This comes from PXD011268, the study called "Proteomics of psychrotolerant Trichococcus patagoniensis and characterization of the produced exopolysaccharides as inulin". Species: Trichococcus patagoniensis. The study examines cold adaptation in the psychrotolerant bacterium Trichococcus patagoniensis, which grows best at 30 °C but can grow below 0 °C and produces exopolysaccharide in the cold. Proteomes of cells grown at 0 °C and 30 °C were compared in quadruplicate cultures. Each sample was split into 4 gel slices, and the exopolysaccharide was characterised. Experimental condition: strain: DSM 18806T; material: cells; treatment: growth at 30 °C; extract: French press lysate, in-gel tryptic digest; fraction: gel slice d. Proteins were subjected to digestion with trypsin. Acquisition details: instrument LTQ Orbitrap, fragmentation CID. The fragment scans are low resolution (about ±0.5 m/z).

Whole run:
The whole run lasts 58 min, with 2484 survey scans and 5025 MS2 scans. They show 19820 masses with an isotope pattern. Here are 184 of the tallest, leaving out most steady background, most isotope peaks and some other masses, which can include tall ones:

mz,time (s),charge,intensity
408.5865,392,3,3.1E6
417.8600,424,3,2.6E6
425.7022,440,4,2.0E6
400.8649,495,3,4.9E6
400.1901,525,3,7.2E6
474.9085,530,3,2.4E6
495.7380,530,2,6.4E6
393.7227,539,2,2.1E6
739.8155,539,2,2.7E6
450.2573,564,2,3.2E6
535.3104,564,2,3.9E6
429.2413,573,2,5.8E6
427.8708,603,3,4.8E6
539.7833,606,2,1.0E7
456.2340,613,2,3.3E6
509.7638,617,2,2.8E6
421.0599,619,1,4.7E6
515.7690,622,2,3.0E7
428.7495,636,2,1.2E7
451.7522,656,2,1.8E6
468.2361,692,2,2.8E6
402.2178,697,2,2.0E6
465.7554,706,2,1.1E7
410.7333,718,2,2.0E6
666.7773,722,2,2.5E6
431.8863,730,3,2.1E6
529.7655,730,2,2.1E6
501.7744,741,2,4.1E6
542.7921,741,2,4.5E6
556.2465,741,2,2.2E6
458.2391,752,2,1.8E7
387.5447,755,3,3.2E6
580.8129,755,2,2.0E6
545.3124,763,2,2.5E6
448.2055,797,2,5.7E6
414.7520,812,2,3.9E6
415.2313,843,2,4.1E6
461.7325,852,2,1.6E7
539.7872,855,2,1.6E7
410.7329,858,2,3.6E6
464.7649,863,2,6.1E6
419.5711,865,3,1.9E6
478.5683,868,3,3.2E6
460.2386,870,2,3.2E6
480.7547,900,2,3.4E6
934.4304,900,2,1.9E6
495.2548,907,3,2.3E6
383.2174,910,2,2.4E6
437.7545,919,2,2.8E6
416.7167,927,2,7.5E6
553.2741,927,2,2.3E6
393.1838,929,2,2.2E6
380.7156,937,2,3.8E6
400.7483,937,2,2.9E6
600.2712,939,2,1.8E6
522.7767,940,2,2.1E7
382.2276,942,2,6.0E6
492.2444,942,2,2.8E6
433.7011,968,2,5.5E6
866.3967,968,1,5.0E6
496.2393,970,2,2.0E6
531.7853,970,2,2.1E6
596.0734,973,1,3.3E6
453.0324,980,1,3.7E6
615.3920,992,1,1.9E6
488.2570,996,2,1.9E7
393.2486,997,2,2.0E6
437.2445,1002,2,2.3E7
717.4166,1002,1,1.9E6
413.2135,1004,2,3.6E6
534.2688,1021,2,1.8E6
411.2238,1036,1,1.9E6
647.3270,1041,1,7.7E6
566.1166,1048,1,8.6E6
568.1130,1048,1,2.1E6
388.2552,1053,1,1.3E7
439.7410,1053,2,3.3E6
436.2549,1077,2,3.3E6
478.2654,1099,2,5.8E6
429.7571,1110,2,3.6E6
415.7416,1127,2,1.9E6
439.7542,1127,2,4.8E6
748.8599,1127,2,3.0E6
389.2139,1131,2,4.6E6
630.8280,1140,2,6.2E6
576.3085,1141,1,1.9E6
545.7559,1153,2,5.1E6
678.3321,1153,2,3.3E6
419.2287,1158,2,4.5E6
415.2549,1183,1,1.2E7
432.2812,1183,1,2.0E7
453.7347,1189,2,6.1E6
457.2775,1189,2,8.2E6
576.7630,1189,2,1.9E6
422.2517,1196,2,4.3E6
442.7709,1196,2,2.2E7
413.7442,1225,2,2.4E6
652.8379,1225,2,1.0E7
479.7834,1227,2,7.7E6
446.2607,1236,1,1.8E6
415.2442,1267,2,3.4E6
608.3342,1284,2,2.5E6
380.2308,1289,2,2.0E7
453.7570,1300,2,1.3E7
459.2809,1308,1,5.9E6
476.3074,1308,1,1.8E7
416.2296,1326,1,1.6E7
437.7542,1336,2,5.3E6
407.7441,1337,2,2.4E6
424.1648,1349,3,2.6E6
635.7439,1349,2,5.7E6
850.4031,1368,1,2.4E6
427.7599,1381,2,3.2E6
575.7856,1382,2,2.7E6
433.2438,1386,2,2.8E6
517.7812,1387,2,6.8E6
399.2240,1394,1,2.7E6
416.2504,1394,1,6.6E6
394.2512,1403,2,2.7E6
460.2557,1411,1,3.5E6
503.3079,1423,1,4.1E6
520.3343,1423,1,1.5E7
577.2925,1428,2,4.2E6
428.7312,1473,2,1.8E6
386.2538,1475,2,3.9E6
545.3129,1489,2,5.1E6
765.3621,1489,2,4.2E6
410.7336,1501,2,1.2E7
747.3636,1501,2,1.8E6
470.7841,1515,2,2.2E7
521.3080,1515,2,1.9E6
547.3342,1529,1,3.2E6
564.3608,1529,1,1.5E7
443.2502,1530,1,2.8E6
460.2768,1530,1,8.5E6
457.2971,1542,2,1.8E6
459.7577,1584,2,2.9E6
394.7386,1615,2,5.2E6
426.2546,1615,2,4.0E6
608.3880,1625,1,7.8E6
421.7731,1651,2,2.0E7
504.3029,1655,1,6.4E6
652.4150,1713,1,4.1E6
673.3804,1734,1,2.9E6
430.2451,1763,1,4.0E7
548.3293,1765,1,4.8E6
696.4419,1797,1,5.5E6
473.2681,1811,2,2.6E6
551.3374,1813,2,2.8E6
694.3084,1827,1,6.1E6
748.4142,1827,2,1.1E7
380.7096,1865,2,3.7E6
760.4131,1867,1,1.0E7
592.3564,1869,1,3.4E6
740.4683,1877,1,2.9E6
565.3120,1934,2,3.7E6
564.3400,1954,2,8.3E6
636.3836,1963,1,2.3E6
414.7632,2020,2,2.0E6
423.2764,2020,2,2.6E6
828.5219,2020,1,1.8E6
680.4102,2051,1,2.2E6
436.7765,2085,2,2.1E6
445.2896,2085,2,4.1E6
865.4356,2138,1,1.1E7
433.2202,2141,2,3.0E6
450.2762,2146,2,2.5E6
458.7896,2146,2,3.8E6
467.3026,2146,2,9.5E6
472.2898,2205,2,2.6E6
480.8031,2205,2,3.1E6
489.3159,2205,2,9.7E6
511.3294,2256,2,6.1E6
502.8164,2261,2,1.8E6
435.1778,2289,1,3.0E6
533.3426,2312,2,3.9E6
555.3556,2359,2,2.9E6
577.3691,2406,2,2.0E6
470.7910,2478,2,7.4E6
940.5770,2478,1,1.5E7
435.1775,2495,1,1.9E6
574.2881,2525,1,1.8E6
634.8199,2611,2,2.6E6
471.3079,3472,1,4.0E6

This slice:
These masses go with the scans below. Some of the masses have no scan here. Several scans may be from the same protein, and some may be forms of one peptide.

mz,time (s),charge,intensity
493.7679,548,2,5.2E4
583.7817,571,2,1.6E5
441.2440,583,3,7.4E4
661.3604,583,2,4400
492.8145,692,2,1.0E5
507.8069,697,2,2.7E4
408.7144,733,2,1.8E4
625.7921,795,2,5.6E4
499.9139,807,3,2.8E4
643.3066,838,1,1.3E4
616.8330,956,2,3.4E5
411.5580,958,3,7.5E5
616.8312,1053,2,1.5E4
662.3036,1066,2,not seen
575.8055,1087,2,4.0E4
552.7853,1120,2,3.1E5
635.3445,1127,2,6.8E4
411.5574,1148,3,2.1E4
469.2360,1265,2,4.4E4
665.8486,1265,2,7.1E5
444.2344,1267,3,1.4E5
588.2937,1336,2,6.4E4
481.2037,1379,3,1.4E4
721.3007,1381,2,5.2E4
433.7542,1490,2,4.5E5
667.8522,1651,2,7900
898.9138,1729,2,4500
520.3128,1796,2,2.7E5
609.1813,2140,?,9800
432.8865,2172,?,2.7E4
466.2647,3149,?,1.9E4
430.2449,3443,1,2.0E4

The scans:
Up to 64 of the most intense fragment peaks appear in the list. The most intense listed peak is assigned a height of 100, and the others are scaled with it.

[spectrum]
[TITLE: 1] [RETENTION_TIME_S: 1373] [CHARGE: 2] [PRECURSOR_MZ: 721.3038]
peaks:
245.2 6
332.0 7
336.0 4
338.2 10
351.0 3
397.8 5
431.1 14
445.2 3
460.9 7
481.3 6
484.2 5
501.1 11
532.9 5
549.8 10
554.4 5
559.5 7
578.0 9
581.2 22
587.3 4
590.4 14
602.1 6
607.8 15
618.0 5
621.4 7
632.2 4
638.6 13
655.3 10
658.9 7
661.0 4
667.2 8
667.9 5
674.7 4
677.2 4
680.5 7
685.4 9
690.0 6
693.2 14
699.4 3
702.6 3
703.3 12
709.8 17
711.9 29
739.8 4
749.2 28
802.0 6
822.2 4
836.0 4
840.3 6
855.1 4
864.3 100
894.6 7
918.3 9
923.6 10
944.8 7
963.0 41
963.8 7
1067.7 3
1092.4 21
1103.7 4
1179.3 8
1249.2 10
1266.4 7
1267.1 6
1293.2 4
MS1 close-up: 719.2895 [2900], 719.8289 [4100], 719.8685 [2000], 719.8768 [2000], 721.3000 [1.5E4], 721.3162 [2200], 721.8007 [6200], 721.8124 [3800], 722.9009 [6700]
Possible peptides: {"FDSEVDM(ox)TYYR": "99%"}
Assignments: 245.2 b2-H2O | 332.0 b3-H2O | 338.2 y2 | 484.2 y3-NH3 | 501.1 y3 | 578.0 b5 | 581.2 y9-H2O^2 | 590.4 y9^2 | 602.1 y4 | 693.2 b6 | 749.2 y5 | 822.2 b7-H2O | 840.3 b7 | 864.3 y6 | 963.0 y7 | 1092.4 y8 | 1179.3 y9

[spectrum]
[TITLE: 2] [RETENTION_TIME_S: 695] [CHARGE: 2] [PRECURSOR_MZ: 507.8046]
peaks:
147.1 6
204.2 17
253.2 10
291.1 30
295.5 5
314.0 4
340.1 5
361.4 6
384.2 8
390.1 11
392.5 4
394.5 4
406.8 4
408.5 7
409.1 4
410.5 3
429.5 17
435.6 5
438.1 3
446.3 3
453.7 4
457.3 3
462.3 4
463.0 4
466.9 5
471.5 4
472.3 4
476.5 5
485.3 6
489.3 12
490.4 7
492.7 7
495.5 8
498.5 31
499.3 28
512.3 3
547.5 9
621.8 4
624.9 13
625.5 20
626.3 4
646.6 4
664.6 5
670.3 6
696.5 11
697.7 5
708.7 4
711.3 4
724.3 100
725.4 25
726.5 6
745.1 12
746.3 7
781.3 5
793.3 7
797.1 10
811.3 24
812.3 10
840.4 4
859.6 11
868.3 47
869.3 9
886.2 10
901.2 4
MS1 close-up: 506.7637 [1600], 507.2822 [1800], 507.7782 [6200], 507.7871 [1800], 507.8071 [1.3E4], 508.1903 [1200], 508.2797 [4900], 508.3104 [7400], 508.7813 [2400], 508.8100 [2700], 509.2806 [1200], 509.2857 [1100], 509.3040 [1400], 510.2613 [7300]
Possible peptides: {"IRNQLVSGK": "90%"}
Assignments: 147.1 y1 | 204.2 y2 | 253.2 b2-NH3 | 291.1 y3 | 384.2 b3 | 390.1 y4 | 485.3 y5-H2O | 498.5 prec-H2O^2 | 512.3 b4 | 724.3 b6 | 725.4 b6 M+1 | 745.1 y7 | 746.3 y7 M+1 | 793.3 b7-H2O | 811.3 b7 | 812.3 b7 M+1 | 868.3 b8 | 869.3 b8 M+1

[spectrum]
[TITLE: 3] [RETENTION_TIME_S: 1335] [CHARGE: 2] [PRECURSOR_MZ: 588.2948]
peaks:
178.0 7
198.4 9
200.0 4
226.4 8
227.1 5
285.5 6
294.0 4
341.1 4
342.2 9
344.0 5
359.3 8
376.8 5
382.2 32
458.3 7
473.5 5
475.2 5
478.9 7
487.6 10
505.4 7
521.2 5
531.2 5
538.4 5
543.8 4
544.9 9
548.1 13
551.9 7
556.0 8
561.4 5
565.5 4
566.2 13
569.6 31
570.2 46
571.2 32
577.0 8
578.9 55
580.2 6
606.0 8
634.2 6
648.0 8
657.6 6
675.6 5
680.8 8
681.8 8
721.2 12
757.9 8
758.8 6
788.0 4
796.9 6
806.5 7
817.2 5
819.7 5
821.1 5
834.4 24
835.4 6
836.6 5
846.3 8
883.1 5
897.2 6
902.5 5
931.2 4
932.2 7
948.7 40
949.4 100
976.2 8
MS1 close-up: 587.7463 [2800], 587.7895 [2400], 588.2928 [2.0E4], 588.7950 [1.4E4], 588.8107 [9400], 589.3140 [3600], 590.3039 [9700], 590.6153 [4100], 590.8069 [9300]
Possible peptides: {"LIDLDNSEEK": "90%"}
Assignments: 227.1 b2 | 342.2 b3 | 570.2 b5 | 578.9 prec-H2O^2 | 606.0 y5 | 721.2 y6 | 834.4 y7 | 835.4 y7 M+1 | 932.2 y8-NH3 | 949.4 y8

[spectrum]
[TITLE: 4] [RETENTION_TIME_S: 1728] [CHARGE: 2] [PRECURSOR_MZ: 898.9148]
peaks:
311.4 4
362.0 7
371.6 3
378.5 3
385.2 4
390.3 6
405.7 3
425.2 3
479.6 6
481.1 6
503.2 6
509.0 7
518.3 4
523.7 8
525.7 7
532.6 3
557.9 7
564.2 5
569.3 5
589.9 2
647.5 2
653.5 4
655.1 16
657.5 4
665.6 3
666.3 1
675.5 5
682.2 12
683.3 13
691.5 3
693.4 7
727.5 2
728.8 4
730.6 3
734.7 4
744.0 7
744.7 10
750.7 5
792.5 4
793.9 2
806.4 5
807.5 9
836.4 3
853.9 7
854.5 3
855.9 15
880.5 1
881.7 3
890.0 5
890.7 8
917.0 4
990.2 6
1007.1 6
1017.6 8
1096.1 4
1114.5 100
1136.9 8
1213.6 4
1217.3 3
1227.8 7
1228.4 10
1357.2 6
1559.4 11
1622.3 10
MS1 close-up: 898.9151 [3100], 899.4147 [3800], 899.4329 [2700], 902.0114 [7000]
Possible peptides: {"YFEENPPINEEM(ox)LR": "99%"}
Assignments: 557.9 y9^2 | 564.2 y4 | 569.3 b4 | 655.1 a5 | 683.3 b5 | 693.4 y5 | 744.0 y12^2 | 807.5 y6 | 890.0 prec-H2O^2 | 1017.6 y8 | 1114.5 y9 | 1228.4 y10

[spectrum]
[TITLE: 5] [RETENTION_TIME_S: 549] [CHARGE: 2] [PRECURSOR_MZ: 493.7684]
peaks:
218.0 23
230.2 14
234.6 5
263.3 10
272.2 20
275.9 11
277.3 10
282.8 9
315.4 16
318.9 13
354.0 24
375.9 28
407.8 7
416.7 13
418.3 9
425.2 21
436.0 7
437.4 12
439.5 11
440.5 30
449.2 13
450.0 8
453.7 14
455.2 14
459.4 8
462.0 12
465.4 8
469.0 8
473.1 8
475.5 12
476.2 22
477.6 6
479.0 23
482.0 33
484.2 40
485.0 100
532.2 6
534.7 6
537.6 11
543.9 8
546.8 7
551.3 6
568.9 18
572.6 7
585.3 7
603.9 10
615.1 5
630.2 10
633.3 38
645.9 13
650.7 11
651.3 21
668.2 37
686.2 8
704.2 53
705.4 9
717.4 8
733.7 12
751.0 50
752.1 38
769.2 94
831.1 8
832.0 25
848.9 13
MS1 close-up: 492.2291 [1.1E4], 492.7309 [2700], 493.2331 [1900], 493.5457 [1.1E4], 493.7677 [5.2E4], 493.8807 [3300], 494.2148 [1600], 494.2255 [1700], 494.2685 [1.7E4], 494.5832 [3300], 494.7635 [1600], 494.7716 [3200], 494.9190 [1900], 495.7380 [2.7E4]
Possible peptides: {"GPQATNVTKA": "99%"}
Assignments: 218.0 y2 | 318.9 y3 | 354.0 b4 | 416.7 y8^2 | 455.2 b5 | 485.0 prec-H2O^2 | 532.2 y5 | 633.3 y6 | 668.2 b7 | 686.2 y7-H2O | 704.2 y7 | 705.4 y7 M+1 | 769.2 b8

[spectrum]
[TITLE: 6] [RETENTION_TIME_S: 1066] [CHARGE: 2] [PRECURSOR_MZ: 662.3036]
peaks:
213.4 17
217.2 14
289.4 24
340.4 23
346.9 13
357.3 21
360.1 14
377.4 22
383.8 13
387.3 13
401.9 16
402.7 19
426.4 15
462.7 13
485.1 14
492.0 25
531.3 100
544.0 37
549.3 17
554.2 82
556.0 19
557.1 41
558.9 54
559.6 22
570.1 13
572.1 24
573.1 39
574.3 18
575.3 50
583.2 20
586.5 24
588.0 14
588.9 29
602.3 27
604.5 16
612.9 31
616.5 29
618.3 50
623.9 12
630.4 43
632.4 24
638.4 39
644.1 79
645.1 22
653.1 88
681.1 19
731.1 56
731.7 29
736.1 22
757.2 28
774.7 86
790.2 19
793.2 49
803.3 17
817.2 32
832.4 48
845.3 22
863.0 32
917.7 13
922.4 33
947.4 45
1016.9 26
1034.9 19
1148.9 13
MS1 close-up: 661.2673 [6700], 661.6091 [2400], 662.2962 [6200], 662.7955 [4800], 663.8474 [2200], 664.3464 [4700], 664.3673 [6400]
Possible peptides: {"SEC(cam)DTTVELGGR": "90%"}
Assignments: 217.2 b2 | 289.4 y3 | 492.0 b4 | 531.3 y5 | 554.2 y10^2 | 630.4 y6 | 653.1 prec-H2O^2 | 793.2 b7 | 832.4 y8 | 922.4 b8 | 947.4 y9

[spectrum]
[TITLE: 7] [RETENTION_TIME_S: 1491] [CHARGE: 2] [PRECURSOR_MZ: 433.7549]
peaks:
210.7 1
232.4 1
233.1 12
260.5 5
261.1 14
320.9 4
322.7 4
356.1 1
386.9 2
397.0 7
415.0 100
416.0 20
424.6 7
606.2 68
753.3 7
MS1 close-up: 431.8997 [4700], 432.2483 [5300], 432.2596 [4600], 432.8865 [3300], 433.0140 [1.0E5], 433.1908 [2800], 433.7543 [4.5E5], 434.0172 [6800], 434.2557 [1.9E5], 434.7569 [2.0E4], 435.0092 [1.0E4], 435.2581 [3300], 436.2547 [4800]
Possible peptides: {"LFGSITTK": "90%"}
Assignments: 233.1 a2 | 261.1 b2 | 424.6 prec-H2O^2 | 606.2 y6 | 753.3 y7

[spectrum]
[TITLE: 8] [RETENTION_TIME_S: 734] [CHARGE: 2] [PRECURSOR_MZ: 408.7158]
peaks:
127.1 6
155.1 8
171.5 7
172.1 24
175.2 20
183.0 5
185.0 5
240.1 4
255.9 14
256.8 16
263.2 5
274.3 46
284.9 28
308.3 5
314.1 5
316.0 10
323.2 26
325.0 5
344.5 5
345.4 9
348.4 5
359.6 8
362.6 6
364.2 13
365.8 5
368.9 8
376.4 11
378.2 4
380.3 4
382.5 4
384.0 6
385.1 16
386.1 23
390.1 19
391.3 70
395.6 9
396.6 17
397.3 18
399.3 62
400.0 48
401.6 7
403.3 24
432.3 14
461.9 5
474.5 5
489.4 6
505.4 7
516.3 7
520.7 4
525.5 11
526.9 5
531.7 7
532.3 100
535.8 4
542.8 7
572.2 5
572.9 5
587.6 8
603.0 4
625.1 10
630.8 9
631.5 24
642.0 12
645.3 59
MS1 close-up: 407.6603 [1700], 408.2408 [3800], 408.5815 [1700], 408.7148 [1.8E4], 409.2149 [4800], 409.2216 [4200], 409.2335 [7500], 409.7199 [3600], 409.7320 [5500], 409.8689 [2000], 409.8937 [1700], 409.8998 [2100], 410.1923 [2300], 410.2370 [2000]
Possible peptides: {"GNIEEVR": "99%"}
Assignments: 155.1 b2-NH3 | 172.1 b2 | 175.2 y1 | 274.3 y2 | 284.9 b3 | 323.2 y5^2 | 386.1 y3-NH3 or a4 | 397.3 b4-NH3 | 399.3 prec-H2O^2 | 403.3 y3 | 532.3 y4 | 645.3 y5

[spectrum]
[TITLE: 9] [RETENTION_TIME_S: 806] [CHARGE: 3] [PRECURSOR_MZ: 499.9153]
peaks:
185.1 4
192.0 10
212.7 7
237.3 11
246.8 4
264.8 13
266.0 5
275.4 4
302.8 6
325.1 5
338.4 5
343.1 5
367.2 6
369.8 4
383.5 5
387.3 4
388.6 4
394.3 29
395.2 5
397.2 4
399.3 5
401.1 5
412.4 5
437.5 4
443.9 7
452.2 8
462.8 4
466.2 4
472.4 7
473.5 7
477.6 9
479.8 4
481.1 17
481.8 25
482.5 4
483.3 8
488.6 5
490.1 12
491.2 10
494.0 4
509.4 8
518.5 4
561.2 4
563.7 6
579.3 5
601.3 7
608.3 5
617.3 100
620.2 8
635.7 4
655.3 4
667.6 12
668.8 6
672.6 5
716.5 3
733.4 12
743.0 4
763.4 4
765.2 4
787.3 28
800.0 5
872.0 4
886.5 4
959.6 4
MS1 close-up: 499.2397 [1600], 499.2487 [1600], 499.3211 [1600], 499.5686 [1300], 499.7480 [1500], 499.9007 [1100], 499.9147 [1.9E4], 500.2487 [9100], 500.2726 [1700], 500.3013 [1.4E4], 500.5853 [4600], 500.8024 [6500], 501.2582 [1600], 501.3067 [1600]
Possible peptides: {"YTESGAVGM(ox)VPDKK": "90%"}
Assignments: 237.3 a2 | 394.3 b3 | 395.2 b3 M+1 | 481.1 b4 | 509.4 y10^2 | 617.3 y12^2 | 733.4 y6

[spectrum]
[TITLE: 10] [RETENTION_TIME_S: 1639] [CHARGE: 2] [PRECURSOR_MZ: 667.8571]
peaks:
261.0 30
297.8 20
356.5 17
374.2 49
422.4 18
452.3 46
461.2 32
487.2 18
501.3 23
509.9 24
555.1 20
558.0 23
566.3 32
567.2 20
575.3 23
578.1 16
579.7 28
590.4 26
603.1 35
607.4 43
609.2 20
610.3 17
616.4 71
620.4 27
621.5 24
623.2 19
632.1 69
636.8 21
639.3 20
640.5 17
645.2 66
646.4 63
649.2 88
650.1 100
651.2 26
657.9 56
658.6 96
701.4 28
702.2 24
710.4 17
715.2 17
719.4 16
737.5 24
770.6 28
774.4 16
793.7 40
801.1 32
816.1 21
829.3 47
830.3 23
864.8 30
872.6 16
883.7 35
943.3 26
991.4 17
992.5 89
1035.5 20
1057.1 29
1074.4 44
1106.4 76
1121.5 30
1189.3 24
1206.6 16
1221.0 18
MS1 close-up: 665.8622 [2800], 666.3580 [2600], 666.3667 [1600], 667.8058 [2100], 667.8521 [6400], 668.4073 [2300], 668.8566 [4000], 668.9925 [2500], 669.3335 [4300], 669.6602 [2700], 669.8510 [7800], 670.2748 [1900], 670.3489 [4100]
Possible peptides: {"IDNYNVELINK": "99%"}
Assignments: 261.0 y2 | 374.2 y3 | 487.2 y4 | 603.1 b5-NH3 | 616.4 y5 | 658.6 prec-H2O^2 | 715.2 y6 | 829.3 y7 | 943.3 b8-H2O | 992.5 y8 | 1074.4 b9 | 1106.4 y9

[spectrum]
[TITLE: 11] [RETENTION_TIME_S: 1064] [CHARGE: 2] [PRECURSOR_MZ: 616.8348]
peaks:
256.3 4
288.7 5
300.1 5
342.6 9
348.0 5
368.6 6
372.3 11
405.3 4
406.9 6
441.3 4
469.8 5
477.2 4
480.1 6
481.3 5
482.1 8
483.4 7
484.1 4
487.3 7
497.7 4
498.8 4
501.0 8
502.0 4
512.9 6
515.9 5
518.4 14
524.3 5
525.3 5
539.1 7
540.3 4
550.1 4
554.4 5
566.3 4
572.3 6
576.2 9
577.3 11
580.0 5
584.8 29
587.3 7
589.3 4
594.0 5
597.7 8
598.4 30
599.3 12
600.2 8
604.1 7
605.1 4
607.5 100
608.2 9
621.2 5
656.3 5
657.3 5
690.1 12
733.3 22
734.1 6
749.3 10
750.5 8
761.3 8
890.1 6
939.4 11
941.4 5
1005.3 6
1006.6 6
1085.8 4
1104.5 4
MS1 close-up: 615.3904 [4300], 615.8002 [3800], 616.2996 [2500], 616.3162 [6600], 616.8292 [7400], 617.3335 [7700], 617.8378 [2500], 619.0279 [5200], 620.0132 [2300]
Possible peptides: {"KVDTVLGPEM(ox)K": "99%"}
Assignments: 577.3 y5 | 607.5 prec-H2O^2 | 656.3 b6 | 690.1 y6 | 939.4 b9 | 1005.3 y9 | 1104.5 y10

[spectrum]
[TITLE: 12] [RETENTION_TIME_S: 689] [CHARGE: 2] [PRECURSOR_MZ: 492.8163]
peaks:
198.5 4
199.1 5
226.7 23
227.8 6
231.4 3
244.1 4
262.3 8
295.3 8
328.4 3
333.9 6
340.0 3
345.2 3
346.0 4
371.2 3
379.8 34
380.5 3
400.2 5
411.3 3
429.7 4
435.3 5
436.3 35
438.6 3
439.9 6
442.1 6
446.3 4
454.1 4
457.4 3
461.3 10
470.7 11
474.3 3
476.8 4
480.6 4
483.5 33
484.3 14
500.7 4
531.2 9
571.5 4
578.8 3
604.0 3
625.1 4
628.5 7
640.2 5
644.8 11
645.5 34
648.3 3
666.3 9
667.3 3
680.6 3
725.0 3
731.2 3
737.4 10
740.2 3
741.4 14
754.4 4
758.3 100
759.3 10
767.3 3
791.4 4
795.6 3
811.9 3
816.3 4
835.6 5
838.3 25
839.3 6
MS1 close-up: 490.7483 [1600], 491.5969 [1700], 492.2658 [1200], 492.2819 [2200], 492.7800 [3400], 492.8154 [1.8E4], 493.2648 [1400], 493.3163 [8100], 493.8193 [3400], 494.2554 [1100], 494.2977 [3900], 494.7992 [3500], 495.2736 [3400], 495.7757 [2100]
Possible peptides: {"ILINGKQAK": "99%"}
Assignments: 199.1 a2 | 226.7 b2 | 340.0 b3 | 346.0 y3 | 379.8 y7^2 | 436.3 y8^2 | 454.1 b4 | 483.5 prec-H2O^2 | 531.2 y5 | 645.5 y6 | 741.4 y7-NH3 | 758.3 y7 | 759.3 y7 M+1 | 767.3 b7 | 838.3 b8 | 839.3 b8 M+1

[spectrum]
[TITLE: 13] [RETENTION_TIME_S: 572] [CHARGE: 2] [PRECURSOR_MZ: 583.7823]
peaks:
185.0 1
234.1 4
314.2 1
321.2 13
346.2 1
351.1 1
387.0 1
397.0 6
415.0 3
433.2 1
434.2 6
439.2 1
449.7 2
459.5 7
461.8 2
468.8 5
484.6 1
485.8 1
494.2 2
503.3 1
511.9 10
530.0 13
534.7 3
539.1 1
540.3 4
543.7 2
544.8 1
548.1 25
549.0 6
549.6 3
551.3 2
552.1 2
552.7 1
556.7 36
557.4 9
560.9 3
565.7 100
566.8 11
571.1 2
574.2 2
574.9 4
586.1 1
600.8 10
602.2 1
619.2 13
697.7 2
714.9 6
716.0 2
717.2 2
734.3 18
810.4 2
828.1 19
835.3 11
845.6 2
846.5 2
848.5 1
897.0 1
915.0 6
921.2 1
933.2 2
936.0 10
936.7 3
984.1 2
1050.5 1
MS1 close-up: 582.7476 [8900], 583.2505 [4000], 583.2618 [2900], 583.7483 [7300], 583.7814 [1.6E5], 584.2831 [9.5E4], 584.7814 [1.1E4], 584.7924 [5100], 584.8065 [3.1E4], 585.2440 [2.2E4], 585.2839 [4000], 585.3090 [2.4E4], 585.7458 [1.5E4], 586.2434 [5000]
Possible peptides: {"ETTTDANLSSK": "99%"}
Assignments: 234.1 y2 | 321.2 y3 | 415.0 b4-H2O | 434.2 y4 | 468.8 y9^2 | 530.0 b5-H2O | 548.1 b5 | 549.0 b5 M+1 | 574.9 prec-H2O^2 | 619.2 b6 or y6 | 734.3 y7 | 835.3 y8

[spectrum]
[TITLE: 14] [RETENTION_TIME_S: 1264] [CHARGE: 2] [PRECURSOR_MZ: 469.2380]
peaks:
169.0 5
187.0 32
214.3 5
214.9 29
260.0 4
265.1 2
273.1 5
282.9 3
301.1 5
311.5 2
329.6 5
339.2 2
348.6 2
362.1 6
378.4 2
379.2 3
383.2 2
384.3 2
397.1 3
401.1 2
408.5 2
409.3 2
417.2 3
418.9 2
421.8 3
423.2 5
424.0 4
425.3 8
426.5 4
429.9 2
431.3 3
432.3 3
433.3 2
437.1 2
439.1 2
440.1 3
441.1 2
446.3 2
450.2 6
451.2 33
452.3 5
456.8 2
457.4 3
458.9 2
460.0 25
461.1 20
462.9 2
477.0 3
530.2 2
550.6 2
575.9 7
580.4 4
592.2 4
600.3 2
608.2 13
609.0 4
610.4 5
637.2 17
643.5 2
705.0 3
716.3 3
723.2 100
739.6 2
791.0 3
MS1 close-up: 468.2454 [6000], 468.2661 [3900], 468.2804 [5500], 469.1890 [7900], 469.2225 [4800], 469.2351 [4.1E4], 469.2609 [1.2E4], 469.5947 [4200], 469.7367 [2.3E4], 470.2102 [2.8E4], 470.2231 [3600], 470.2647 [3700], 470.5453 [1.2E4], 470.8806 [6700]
Possible peptides: {"DVDFVNTK": "95%"}
Assignments: 187.0 a2 | 214.9 b2 | 362.1 y3 | 460.0 prec-H2O^2 | 477.0 b4 | 608.2 y5 | 609.0 y5 M+1 | 723.2 y6

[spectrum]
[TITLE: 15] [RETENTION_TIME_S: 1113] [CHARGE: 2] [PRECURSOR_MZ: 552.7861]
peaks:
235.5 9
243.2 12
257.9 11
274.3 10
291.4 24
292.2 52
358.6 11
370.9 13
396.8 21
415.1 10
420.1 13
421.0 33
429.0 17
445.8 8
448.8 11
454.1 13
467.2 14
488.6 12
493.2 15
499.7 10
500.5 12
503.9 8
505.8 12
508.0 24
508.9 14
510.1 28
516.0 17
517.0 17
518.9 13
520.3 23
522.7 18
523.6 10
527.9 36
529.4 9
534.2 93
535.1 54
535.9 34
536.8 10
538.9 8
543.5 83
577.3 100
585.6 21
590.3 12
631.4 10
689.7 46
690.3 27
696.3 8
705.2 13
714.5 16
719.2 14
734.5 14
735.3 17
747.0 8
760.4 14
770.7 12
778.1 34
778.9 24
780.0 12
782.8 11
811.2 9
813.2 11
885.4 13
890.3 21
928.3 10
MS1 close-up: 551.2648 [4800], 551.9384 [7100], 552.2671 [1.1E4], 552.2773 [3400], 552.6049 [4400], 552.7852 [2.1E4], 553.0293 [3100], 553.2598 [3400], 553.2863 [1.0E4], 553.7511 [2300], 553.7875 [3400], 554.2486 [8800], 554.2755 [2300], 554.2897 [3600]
Possible peptides: {"VDTVLGPEM(ox)K": "98%"}
Assignments: 415.1 b4 | 445.8 y8^2 | 520.3 y4 | 543.5 prec-H2O^2 | 577.3 y5 | 690.3 y6 | 890.3 y8

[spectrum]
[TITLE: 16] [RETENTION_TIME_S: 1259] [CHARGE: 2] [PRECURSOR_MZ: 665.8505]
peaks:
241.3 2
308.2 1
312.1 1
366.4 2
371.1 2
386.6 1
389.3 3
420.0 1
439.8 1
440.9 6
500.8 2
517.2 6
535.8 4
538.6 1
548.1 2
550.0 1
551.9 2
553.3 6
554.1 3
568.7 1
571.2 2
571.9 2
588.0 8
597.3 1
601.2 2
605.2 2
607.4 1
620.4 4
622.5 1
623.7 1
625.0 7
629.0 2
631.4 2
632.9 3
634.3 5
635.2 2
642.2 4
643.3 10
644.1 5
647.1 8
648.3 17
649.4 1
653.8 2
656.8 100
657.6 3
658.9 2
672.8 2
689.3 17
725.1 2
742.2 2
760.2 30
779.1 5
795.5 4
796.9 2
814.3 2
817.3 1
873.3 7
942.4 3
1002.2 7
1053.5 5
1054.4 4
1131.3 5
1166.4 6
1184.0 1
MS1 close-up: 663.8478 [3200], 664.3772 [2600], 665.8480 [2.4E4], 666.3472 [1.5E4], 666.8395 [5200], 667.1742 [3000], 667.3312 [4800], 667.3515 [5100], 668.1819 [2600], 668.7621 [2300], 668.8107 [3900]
Possible peptides: {"QAEELATAQELK": "99%"}
Assignments: 440.9 b4-NH3 | 517.2 y4 | 553.3 b5-H2O | 625.0 b6-NH3 | 642.2 b6 | 656.8 prec-H2O^2 | 689.3 y6 | 742.2 y7-H2O | 760.2 y7 | 814.3 b8 | 873.3 y8 | 942.4 b9 | 1053.5 b10-H2O | 1131.3 y10 | 1166.4 b11-H2O

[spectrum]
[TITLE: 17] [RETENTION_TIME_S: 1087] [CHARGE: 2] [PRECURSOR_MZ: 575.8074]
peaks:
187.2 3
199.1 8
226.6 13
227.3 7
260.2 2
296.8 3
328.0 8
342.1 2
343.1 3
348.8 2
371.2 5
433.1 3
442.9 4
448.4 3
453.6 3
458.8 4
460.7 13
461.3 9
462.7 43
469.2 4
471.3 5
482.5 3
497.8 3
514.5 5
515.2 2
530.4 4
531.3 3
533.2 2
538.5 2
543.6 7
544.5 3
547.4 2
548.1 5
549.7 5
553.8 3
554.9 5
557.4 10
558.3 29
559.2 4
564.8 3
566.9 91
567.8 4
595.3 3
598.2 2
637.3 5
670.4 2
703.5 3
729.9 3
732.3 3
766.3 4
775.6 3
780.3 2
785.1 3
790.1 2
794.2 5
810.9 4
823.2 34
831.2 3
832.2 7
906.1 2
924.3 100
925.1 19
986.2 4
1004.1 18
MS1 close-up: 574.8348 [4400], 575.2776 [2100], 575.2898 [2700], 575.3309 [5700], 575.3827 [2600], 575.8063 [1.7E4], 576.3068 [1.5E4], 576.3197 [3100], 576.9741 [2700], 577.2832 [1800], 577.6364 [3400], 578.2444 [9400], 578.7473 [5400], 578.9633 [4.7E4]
Possible peptides: {"LITGEEM(ox)TIK": "99%"}
Assignments: 199.1 a2 | 260.2 y2 | 328.0 b3 | 343.1 y3-H2O | 462.7 y8^2 | 566.9 prec-H2O^2 | 637.3 y5 | 766.3 y6 | 790.1 b7 | 823.2 y7 | 924.3 y8 | 925.1 y8 M+1 | 1004.1 b9

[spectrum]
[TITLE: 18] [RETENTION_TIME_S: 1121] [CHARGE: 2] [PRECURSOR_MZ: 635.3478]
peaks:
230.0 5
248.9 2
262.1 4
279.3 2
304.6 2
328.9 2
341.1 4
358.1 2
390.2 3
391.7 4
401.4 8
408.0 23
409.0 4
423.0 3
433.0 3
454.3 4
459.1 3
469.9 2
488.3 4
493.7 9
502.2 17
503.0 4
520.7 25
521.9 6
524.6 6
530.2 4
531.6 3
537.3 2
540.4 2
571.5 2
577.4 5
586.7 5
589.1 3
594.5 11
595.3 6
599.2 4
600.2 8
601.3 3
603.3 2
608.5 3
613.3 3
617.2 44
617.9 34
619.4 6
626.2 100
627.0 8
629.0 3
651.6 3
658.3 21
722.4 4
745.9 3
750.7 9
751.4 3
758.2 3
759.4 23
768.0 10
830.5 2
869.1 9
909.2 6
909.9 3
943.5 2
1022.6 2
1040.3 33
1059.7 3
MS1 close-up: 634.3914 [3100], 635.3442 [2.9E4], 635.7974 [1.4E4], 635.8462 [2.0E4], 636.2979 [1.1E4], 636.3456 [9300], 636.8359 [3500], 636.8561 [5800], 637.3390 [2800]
Possible peptides: {"QTPLATGVTPER": "99%"}
Assignments: 230.0 b2 | 401.4 y3 | 502.2 y4 | 520.7 y10^2 | 626.2 prec-H2O^2 | 658.3 y6 | 751.4 b8-NH3 | 759.4 y7 | 830.5 y8 | 943.5 y9 | 1022.6 y10-H2O | 1040.3 y10

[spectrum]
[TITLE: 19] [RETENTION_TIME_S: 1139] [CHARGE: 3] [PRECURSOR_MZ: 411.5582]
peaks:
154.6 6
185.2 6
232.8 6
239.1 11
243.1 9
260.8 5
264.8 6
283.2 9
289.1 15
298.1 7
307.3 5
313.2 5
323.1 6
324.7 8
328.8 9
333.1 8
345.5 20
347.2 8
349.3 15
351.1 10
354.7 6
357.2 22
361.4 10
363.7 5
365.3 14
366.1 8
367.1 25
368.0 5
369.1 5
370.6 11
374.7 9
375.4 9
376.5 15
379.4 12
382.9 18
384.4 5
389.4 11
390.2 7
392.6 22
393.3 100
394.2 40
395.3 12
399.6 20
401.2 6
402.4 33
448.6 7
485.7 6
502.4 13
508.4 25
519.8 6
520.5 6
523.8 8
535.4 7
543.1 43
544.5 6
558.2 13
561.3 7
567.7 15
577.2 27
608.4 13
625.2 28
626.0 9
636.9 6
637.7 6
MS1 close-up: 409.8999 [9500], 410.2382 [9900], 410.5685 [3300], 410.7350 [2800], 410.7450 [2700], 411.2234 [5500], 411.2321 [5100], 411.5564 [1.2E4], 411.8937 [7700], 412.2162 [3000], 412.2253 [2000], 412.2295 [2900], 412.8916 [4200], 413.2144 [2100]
Possible peptides: {"KVDTVLGPEM(ox)K": "85%", "anything else": "15%"}
Assignments: 289.1 y5^2 | 328.8 b6^2 | 357.2 b7^2 | 543.1 b5 | 577.2 y5

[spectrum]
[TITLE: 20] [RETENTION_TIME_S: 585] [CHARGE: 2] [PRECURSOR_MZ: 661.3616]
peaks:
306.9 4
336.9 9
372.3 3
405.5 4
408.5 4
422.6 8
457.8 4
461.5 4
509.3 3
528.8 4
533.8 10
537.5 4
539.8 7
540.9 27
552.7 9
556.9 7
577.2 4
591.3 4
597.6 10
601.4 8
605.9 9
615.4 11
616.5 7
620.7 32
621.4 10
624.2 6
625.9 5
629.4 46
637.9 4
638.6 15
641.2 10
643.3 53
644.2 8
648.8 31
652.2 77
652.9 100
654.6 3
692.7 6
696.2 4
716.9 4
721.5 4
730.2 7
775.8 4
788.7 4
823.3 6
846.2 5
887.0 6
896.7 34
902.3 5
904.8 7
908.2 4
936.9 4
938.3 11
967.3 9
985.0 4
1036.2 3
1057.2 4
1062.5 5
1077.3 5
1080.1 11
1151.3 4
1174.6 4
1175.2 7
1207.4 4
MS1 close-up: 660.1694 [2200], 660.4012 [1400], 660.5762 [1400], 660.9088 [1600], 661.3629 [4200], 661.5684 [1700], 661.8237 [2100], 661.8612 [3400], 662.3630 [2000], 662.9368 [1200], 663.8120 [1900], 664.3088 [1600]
Possible peptides: {"QILASM(ox)KAQSTK": "98%"}
Assignments: 336.9 b3-H2O | 533.8 y5 | 540.9 y10^2 | 597.6 y11^2 | 652.2 prec-H2O^2 | 652.9 prec-NH3^2 | 967.3 y9 | 1057.2 b10-NH3 | 1080.1 y10

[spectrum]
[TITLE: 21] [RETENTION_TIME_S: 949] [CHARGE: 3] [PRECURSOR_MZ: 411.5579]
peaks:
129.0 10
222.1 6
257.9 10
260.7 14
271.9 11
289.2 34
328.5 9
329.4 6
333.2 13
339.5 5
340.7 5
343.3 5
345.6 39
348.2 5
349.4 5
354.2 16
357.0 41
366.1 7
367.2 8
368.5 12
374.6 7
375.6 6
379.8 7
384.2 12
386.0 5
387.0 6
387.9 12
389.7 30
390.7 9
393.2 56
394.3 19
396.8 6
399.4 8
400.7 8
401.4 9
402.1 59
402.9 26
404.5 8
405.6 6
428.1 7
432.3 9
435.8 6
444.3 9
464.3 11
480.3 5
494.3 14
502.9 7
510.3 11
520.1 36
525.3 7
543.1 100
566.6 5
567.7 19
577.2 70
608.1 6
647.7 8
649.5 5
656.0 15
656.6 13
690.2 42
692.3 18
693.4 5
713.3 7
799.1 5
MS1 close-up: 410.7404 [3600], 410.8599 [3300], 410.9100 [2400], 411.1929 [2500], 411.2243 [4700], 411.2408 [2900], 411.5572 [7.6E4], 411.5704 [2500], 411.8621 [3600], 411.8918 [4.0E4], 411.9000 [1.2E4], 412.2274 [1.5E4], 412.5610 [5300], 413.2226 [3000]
Same precursor as scan 19, but 3 min earlier. Recurring here: that scan's b5, b6^2, b7^2, y5 and y5^2.
Possible peptides: {"KVDTVLGPEM(ox)K": "99%"}
Assignments: 129.0 y1-H2O | 260.7 y4^2 | 271.9 b5^2 | 289.2 y5^2 | 328.5 b6^2 | 343.3 b3 | 345.6 y6^2 | 357.0 b7^2 | 444.3 b4 | 494.3 y9-H2O^2 | 520.1 y4 | 543.1 b5 | 577.2 y5 | 690.2 y6 | 713.3 b7

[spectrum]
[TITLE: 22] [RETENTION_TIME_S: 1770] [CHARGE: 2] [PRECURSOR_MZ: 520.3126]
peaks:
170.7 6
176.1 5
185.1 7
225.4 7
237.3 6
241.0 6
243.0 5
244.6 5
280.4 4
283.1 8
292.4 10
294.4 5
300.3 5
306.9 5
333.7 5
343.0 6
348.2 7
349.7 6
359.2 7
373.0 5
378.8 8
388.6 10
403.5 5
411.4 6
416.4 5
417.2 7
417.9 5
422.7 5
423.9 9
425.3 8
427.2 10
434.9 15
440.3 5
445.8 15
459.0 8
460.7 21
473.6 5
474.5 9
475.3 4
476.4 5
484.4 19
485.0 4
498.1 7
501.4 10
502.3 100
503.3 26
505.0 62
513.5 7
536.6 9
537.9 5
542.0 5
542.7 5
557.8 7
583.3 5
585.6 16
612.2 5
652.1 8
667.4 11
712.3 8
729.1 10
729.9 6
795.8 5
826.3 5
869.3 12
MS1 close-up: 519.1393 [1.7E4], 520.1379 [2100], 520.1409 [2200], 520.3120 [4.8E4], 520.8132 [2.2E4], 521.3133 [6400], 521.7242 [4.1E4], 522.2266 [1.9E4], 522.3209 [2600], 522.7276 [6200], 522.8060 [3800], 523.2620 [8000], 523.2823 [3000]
Possible peptides: {"AVELGLNVPK": "90%"}
Assignments: 300.3 b3 | 440.3 y4-NH3 | 583.3 b6 | 869.3 y8

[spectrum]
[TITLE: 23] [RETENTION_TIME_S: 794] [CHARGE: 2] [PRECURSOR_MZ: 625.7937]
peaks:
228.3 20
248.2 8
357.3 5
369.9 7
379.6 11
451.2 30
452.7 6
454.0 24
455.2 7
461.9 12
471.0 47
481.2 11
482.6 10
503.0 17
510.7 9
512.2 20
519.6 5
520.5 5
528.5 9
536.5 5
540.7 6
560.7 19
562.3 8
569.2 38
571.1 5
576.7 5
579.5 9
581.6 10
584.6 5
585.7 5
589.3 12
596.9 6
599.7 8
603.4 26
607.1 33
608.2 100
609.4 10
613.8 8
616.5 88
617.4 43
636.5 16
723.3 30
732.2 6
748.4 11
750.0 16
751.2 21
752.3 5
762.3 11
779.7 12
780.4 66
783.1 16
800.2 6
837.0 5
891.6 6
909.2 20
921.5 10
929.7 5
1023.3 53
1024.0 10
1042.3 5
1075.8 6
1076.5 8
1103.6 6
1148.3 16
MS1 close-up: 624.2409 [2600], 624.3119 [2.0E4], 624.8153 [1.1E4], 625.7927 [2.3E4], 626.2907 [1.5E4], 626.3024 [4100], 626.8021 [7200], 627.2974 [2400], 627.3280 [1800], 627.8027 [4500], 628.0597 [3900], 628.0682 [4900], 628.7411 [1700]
Possible peptides: {"INNEGSGQFER": "99%"}
Assignments: 228.3 b2 | 451.2 y3 | 454.0 b4-NH3 | 471.0 b4 | 512.2 y9^2 | 562.3 y4-NH3 | 569.2 y10^2 | 579.5 y4 | 616.5 prec-H2O^2 | 723.3 y6 | 762.3 y7-H2O | 780.4 y7 | 800.2 b8 | 909.2 y8 | 1023.3 y9 | 1076.5 b10

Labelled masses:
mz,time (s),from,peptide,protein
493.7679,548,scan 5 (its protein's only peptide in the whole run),GPQATNVTKA,Putative cold-shock DNA-binding protein (A0A2T5I8W5) (rests on one peptide)
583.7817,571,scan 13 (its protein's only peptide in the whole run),ETTTDANLSSK,Uncharacterized protein (A0A2T5IK30) (rests on one peptide)
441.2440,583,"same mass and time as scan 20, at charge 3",QILASM(ox)KAQSTK,UPF0154 protein C8U37_10920 (A0A2T5IKA3)
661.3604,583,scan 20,QILASM(ox)KAQSTK,UPF0154 protein C8U37_10920 (A0A2T5IKA3)
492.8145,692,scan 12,ILINGKQAK,rqcP
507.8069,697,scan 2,IRNQLVSGK,Aconitate hydratase (A0A2T5IRD3)
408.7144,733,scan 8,GNIEEVR,glmS
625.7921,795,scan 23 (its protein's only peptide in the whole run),INNEGSGQFER,Iron-regulated ABC transporter membrane component SufB (A0A2T5IIW4) (rests on one peptide)
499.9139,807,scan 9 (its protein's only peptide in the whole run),YTESGAVGM(ox)VPDKK,azoR (rests on one peptide)
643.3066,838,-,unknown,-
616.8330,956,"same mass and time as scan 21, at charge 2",KVDTVLGPEM(ox)K,carbamoyl-phosphate synthase (glutamine-hydrolyzing) (A0A2T5I7R2)
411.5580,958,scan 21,KVDTVLGPEM(ox)K,carbamoyl-phosphate synthase (glutamine-hydrolyzing) (A0A2T5I7R2)
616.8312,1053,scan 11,KVDTVLGPEM(ox)K,carbamoyl-phosphate synthase (glutamine-hydrolyzing) (A0A2T5I7R2)
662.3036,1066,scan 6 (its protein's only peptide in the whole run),SEC(cam)DTTVELGGR,guaC (rests on one peptide)
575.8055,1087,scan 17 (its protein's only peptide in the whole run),LITGEEM(ox)TIK,LSU ribosomal protein L7AE (A0A2T5IK76) (rests on one peptide)
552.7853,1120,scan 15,VDTVLGPEM(ox)K,carbamoyl-phosphate synthase (glutamine-hydrolyzing) (A0A2T5I7R2)
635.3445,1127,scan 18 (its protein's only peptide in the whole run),QTPLATGVTPER,Heliorhodopsin (A0A2T5IFY6) (rests on one peptide)
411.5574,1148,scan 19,KVDTVLGPEM(ox)K,carbamoyl-phosphate synthase (glutamine-hydrolyzing) (A0A2T5I7R2)
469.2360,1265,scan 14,DVDFVNTK,pgi
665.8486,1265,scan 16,QAEELATAQELK,rplI
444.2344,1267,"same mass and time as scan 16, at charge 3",QAEELATAQELK,rplI
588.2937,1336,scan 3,LIDLDNSEEK,site-specific DNA-methyltransferase (adenine-specific) (A0A2T5IHK9)
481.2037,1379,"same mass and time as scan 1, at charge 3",FDSEVDM(ox)TYYR,Aconitate hydratase (A0A2T5IRD3)
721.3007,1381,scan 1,FDSEVDM(ox)TYYR,Aconitate hydratase (A0A2T5IRD3)
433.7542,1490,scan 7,LFGSITTK,rplI
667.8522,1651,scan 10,IDNYNVELINK,site-specific DNA-methyltransferase (adenine-specific) (A0A2T5IHK9)
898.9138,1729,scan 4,YFEENPPINEEM(ox)LR,UPF0154 protein C8U37_10920 (A0A2T5IKA3)
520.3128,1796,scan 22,AVELGLNVPK,Aconitate hydratase (A0A2T5IRD3)
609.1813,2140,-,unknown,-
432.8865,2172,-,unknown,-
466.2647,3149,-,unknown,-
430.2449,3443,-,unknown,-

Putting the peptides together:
- Scans 1, 2 and 22: 3 peptides of Aconitate hydratase (C8U37_101223, A0A2T5IRD3). These scans cover residues 462-471, 735-743 and 876-886 of its 903 residues.
- Scans 3 and 10: 2 peptides of site-specific DNA-methyltransferase (adenine-specific) (C8U37_11466, A0A2T5IHK9). These scans cover residues 602-611 and 823-833 of its 1176 residues.
- Scans 4 and 20: 2 peptides of UPF0154 protein C8U37_10920 (C8U37_10920, A0A2T5IKA3). These scans cover residues 32-45 and 62-73 of its 76 residues.
- Scans 7 and 16: 2 peptides of Large ribosomal subunit protein bL9 (rplI, A0A2T5III4). These scans cover residues 57-68 and 90-97 of its 149 residues.
- Scans 11, 15, 19 and 21: 2 peptides of carbamoyl-phosphate synthase (glutamine-hydrolyzing) (C8U37_1349, A0A2T5I7R2). These scans cover residues 113-123 of its 278 residues.